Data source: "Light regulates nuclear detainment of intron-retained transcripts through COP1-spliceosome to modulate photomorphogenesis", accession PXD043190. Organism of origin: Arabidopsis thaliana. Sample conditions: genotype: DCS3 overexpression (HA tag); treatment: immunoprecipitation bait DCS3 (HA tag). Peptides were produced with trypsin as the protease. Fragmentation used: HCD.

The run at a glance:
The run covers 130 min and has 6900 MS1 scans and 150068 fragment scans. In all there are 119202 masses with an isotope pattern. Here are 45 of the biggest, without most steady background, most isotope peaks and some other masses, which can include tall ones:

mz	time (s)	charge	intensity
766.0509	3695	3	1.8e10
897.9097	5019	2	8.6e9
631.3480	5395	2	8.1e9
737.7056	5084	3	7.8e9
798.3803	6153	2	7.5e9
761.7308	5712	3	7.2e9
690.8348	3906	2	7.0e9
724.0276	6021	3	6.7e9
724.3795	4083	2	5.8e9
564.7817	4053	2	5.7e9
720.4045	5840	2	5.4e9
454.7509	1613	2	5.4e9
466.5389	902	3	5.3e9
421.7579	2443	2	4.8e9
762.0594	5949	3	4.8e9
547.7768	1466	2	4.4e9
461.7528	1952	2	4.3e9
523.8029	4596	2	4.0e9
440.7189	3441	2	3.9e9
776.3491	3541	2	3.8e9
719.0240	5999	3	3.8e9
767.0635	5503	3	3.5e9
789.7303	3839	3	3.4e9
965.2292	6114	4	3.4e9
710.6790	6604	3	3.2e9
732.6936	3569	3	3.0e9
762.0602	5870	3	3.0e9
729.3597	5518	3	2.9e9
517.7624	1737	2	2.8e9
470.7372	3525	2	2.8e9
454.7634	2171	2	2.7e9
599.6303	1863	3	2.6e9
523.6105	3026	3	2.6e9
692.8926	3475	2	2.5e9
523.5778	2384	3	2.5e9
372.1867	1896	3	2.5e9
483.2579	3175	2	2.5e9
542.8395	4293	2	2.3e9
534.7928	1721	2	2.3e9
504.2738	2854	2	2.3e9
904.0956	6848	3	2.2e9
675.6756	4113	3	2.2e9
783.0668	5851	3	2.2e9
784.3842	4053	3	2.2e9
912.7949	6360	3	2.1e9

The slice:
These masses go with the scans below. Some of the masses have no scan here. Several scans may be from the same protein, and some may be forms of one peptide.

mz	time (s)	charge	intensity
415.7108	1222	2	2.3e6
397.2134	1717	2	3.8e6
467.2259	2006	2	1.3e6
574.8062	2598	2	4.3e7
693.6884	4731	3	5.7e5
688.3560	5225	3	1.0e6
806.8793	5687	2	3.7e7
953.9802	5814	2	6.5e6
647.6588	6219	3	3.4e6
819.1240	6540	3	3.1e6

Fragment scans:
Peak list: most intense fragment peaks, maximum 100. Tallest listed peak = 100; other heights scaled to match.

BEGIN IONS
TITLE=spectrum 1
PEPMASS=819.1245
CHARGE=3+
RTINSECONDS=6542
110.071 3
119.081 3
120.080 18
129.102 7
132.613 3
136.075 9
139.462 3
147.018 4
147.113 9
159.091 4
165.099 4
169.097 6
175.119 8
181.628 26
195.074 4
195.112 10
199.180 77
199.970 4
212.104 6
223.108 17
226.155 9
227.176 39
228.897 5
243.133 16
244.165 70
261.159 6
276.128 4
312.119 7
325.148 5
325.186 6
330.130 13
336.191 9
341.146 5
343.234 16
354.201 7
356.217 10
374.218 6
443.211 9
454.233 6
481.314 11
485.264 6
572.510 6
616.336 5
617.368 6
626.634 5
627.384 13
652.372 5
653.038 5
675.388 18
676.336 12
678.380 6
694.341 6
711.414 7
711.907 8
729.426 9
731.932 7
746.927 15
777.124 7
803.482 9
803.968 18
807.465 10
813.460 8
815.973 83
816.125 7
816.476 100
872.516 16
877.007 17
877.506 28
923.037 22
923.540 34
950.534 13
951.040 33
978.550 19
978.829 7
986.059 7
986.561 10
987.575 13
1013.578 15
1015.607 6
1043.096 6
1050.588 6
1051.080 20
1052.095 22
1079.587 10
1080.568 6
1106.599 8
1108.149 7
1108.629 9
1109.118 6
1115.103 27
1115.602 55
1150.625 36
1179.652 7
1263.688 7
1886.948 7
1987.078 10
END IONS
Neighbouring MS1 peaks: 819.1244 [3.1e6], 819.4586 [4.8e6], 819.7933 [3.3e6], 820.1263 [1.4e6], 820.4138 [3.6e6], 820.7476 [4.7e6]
Peptide call: IIEEAFFLATSGRPGPVLVDVPK - 99%
Source protein: Acetolactate synthase, chloroplastic (ALS, P17597)
Marked peaks: 199.180 a2+ | 244.165 y2+ | 1115.602 y21++ M+1 | 227.176 b2+ | 923.540 y9+ | 877.506 y17++ M+1 | 1115.103 y21++ | 120.080 imm. F | 877.007 y17++ | 343.234 y3+ | 746.927 y15++ | 330.130 int(EEA) | 950.534 y18++ | 986.561 y19++ M+1 | 356.217 b3+ | 443.211 int(IEEA) | 803.482 y16++ | 226.155 y2-H2O+ | 147.113 y1+ | 1106.599 b21++ | 813.460 parent-NH3+++ | 711.414 y14++ | 129.102 y1-H2O+ | 312.119 int(EEA-H2O) | 986.059 y19++ | 617.368 y12++ | 1050.588 y20++ | 485.264 b4+ | 652.372 y13-NH3++

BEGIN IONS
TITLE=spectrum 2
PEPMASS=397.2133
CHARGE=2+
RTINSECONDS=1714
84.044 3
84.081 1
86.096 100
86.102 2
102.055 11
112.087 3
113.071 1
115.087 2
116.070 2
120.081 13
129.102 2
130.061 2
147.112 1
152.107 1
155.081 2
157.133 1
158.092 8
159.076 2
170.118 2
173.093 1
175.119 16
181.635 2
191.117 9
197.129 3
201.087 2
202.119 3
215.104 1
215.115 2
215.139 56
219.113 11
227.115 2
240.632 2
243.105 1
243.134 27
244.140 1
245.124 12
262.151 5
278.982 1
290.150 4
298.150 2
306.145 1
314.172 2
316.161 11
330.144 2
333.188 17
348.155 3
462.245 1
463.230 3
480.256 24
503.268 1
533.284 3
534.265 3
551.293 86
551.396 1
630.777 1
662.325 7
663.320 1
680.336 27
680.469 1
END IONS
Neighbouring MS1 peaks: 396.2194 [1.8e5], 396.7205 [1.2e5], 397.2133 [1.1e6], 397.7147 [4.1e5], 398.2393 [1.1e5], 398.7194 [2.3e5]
Peptide call: LEAFASR - 99%
Source protein: Acetolactate synthase, chloroplastic (ALS, P17597) (or a close relative)
Marked peaks: 86.096 imm. L/I | 551.293 y5+ | 215.139 a2+ | 243.134 b2+ | 680.336 y6+ | 480.256 y4+ | 333.188 y3+ | 175.119 y1+ | 120.081 imm. F | 245.124 y2-NH3+ | 316.161 y3-NH3+ | 102.055 imm. E | 219.113 int(AF) | 191.117 int(AF-CO) | 158.092 y1-NH3+ | 662.325 y6-H2O+ | 262.151 y2+ | 290.150 int(AFA) | 112.087 imm. R-NH3 | 533.284 y5-H2O+ | 534.265 y5-NH3+ | 463.230 y4-NH3+ | 84.044 imm. E-H2O | 348.155 int(EAF) | 314.172 b3+ | 330.144 int(EAF-H2O) | 240.632 y4++ | 201.087 int(EA) | 159.076 int(AS) | 244.140 y2-H2O+ | 306.145 int(FAS) | 173.093 int(EA-CO) | 462.245 y4-H2O+

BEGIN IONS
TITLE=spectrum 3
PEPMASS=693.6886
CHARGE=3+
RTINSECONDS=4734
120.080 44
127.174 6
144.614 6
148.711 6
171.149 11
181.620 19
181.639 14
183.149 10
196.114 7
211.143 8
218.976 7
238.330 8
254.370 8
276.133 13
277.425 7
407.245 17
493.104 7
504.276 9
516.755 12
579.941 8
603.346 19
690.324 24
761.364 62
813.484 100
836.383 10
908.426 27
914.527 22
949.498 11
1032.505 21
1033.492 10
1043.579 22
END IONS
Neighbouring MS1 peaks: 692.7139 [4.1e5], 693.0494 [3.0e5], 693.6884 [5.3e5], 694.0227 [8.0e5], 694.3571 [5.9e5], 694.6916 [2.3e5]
Peptide call: RM[+15.9949]IGTDAFQETPIVEVTR - 90%
Source protein: Acetolactate synthase, chloroplastic (ALS, P17597)
Marked peaks: 813.484 y7+ | 761.364 b7+ | 120.080 imm. F | 908.426 b8+ | 690.324 b6+ | 914.527 y8+ | 1043.579 y9+ | 603.346 y5+ | 407.245 y7++ | 276.133 int(FQ) | 183.149 int(PI-CO) | 504.276 y4+ | 211.143 int(PI)

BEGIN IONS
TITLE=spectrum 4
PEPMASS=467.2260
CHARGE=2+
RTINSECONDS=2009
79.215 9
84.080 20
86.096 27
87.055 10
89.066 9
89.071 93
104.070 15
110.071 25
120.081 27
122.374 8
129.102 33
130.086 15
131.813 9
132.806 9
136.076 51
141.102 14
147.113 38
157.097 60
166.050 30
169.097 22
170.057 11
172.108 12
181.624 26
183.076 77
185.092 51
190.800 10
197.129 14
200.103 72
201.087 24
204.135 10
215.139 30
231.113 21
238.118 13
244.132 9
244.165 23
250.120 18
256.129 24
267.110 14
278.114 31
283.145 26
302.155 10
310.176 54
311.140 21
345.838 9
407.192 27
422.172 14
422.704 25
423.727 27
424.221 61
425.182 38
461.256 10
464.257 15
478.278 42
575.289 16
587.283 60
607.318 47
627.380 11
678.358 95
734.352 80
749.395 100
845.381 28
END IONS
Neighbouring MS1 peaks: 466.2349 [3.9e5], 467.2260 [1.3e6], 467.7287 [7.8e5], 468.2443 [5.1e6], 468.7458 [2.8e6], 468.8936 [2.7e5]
Peptide call: AQFYNYK - 99%
Source protein: Acetolactate synthase, chloroplastic (ALS, P17597)
Marked peaks: 734.352 y5+ | 183.076 b2-NH3+ | 200.103 b2+ | 424.221 y3+ | 587.283 y4+ | 310.176 y2+ | 136.076 imm. Y | 425.182 int(FYN) | 147.113 y1+ | 129.102 y1-H2O+ | 845.381 y6-NH3+ | 120.081 imm. F | 407.192 y3-NH3+ | 84.080 imm. K-NH3 | 130.086 y1-NH3+ | 172.108 a2+ | 87.055 imm. N

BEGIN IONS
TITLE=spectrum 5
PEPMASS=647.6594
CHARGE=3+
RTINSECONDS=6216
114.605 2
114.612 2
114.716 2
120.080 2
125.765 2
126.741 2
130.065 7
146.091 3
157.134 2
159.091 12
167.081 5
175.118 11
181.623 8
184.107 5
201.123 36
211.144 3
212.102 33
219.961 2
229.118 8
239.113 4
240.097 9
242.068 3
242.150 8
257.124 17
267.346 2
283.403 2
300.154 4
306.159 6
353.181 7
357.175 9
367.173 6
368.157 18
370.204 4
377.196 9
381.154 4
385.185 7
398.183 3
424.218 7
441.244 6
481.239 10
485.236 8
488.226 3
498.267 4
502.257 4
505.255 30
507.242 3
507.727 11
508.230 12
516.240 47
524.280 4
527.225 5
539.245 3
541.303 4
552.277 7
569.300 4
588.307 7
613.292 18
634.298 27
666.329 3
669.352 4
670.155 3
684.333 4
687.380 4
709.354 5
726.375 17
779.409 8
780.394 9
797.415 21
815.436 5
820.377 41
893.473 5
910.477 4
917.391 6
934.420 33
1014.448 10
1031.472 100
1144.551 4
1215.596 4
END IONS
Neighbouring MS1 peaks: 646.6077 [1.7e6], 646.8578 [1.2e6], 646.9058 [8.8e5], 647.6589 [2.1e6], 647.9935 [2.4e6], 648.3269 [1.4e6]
Peptide call: DIQQQLAIPNWEQAMR - 99%
Source protein: Acetolactate synthase, chloroplastic (ALS, P17597)
Marked peaks: 1031.472 y8+ | 516.240 y8++ | 820.377 y6+ | 201.123 a2+ | 212.102 int(PN) | 934.420 y7+ | 505.255 y4+ | 634.298 y5+ | 797.415 b7+ | 613.292 b5+ | 726.375 b6+ | 257.124 int(QQ) | 159.091 imm. W | 508.230 y8-NH3++ M+1 | 175.118 y1+ | 507.727 y8-NH3++ | 1014.448 y8-NH3+ | 780.394 b7-NH3+ | 357.175 b3+ | 377.196 y3+ | 229.118 b2+ | 485.236 b4+ | 242.150 int(IQ) | 779.409 b7-H2O+ | 385.185 int(QQQ) | 306.159 y2+ | 917.391 y7-NH3+ | 441.244 int(QQLA) | 709.354 b6-NH3+ | 527.225 int(PNWE) | 184.107 int(PN-CO) | 893.473 b8-NH3+ | 1215.596 y10+ | 1144.551 y9+ | 498.267 int(IQQQ) | 488.226 y4-NH3+ | 398.183 int(PNW) | 211.144 int(IP)

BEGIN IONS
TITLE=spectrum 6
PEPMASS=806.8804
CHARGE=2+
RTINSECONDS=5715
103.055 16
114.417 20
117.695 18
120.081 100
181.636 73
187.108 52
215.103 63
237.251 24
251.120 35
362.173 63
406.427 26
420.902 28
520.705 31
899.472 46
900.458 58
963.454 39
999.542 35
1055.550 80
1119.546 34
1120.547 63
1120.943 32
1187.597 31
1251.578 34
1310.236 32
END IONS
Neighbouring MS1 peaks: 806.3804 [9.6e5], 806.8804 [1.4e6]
Peptide call: no reliable match

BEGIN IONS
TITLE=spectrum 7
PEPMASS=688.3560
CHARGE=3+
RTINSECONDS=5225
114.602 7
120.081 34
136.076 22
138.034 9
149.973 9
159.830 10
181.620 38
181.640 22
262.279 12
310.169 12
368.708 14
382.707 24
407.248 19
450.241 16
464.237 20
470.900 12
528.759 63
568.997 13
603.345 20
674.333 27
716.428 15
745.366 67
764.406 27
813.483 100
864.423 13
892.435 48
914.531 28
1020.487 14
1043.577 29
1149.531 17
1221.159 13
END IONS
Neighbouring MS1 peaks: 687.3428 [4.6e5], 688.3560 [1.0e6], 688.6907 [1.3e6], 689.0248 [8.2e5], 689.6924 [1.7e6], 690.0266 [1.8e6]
Against scan 3, this peptide measures about 16.00 Da lighter. The peaks in common include scan 3's y5+, y7+, y7++, y8+ and y9+. Moved by the same mass: scan 3's b6+ to 674.333, b7+ to 745.366, b8+ to 892.435.
Peptide call: RMIGTDAFQETPIVEVTR - 90%
Source protein: Acetolactate synthase, chloroplastic (ALS, P17597)
Marked peaks: 813.483 y7+ | 745.366 b7+ | 892.435 b8+ | 120.081 imm. F | 1043.577 y9+ | 914.531 y8+ | 674.333 b6+ | 603.345 y5+ | 407.248 y7++ | 1149.531 b10+ | 716.428 y6+ | 1020.487 b9+

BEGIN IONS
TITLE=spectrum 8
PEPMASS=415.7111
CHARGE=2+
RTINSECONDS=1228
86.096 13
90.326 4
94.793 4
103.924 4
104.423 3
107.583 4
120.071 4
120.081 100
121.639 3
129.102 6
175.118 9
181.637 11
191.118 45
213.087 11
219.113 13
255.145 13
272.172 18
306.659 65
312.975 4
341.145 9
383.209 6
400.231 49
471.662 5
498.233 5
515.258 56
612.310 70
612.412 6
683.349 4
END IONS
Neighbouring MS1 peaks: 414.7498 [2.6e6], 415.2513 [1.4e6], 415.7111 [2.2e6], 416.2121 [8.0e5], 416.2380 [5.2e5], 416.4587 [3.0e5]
Peptide call: FAPDQPR - 99%
Source protein: Acetolactate synthase, chloroplastic (ALS, P17597)
Marked peaks: 120.081 imm. F | 612.310 y5+ | 306.659 y5++ | 515.258 y4+ | 400.231 y3+ | 191.118 a2+ | 272.172 y2+ | 255.145 y2-NH3+ | 219.113 b2+ | 213.087 int(PD) | 175.118 y1+ | 341.145 int(PDQ) | 498.233 y4-NH3+ | 683.349 y6+

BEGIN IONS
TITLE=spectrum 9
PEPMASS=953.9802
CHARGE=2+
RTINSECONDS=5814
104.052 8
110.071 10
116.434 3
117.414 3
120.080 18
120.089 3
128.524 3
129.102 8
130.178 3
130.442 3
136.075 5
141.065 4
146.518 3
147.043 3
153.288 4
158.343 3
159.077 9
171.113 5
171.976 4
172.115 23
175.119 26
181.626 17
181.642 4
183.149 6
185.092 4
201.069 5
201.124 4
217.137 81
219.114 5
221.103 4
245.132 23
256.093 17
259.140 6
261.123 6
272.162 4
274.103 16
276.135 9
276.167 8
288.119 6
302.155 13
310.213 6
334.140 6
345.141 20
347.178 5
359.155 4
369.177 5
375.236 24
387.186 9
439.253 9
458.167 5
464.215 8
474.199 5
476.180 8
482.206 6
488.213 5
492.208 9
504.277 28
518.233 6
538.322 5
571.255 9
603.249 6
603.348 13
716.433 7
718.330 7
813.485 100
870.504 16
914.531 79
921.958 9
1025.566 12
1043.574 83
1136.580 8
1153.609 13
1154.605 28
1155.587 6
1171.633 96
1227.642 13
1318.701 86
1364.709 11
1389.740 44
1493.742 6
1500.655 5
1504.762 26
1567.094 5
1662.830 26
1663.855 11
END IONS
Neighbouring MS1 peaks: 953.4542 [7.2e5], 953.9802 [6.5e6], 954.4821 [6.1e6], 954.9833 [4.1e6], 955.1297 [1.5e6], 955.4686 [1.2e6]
Relative to scan 7, this peptide measures about 156.10 Da lighter. The peaks in common include that scan's y5+, y6+, y7+, y8+ and y9+. Shifted by that mass: that scan's b6+ to 518.233 (b5+ here).
Peptide call: MIGTDAFQETPIVEVTR - 99%
Source protein: Acetolactate synthase, chloroplastic (ALS, P17597)
Marked peaks: 813.485 y7+ | 1171.633 y10+ | 1318.701 y11+ | 1043.574 y9+ | 217.137 a2+ | 914.531 y8+ | 1389.740 y12+ | 504.277 y4+ | 1154.605 y10-NH3+ | 1662.830 y15+ | 1504.762 y13+ | 175.119 y1+ | 375.236 y3+ | 245.132 b2+ | 345.141 int(GTDA) | 120.080 imm. F | 256.093 int(GTD-H2O) | 274.103 int(GTD) | 302.155 b3+ | 603.348 y5+ | 1025.566 y9-H2O+ | 276.135 int(FQ) | 439.253 int(PIVE) | 387.186 int(IGTD) | 159.077 int(GT) | 571.255 b6-H2O+ | 276.167 y2+ | 104.052 imm. M | 718.330 b7-H2O+ | 716.433 y6+ | 334.140 int(DAF) | 288.119 int(TDA) | 518.233 b5+ | 259.140 y2-NH3+ | 310.213 int(PIV) | 538.322 int(PIVEV) | 171.113 int(IG) | 219.114 int(AF) | 201.124 int(VT) | 272.162 int(IGT) | 359.155 int(QET) | 141.065 int(GT-H2O)

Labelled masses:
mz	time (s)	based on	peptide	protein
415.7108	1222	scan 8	FAPDQPR	ALS
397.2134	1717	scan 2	LEAFASR	ALS (or a close relative)
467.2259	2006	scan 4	AQFYNYK	ALS
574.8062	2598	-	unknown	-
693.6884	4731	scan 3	RM[+15.9949]IGTDAFQETPIVEVTR	ALS
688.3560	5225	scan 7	RMIGTDAFQETPIVEVTR	ALS
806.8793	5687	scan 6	unknown	-
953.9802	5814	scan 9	MIGTDAFQETPIVEVTR	ALS
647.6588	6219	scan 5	DIQQQLAIPNWEQAMR	ALS
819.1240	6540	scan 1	IIEEAFFLATSGRPGPVLVDVPK	ALS

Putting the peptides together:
- Scans 1, 2, 3, 4, 5, 7, 8 and 9: 7 peptides of Acetolactate synthase, chloroplastic (ALS, P17597). These scans cover residues 91-97, 199-216, 234-272, 382-388 and 493-499 of its 670 residues. 1 of the peptides could also come from a close relative.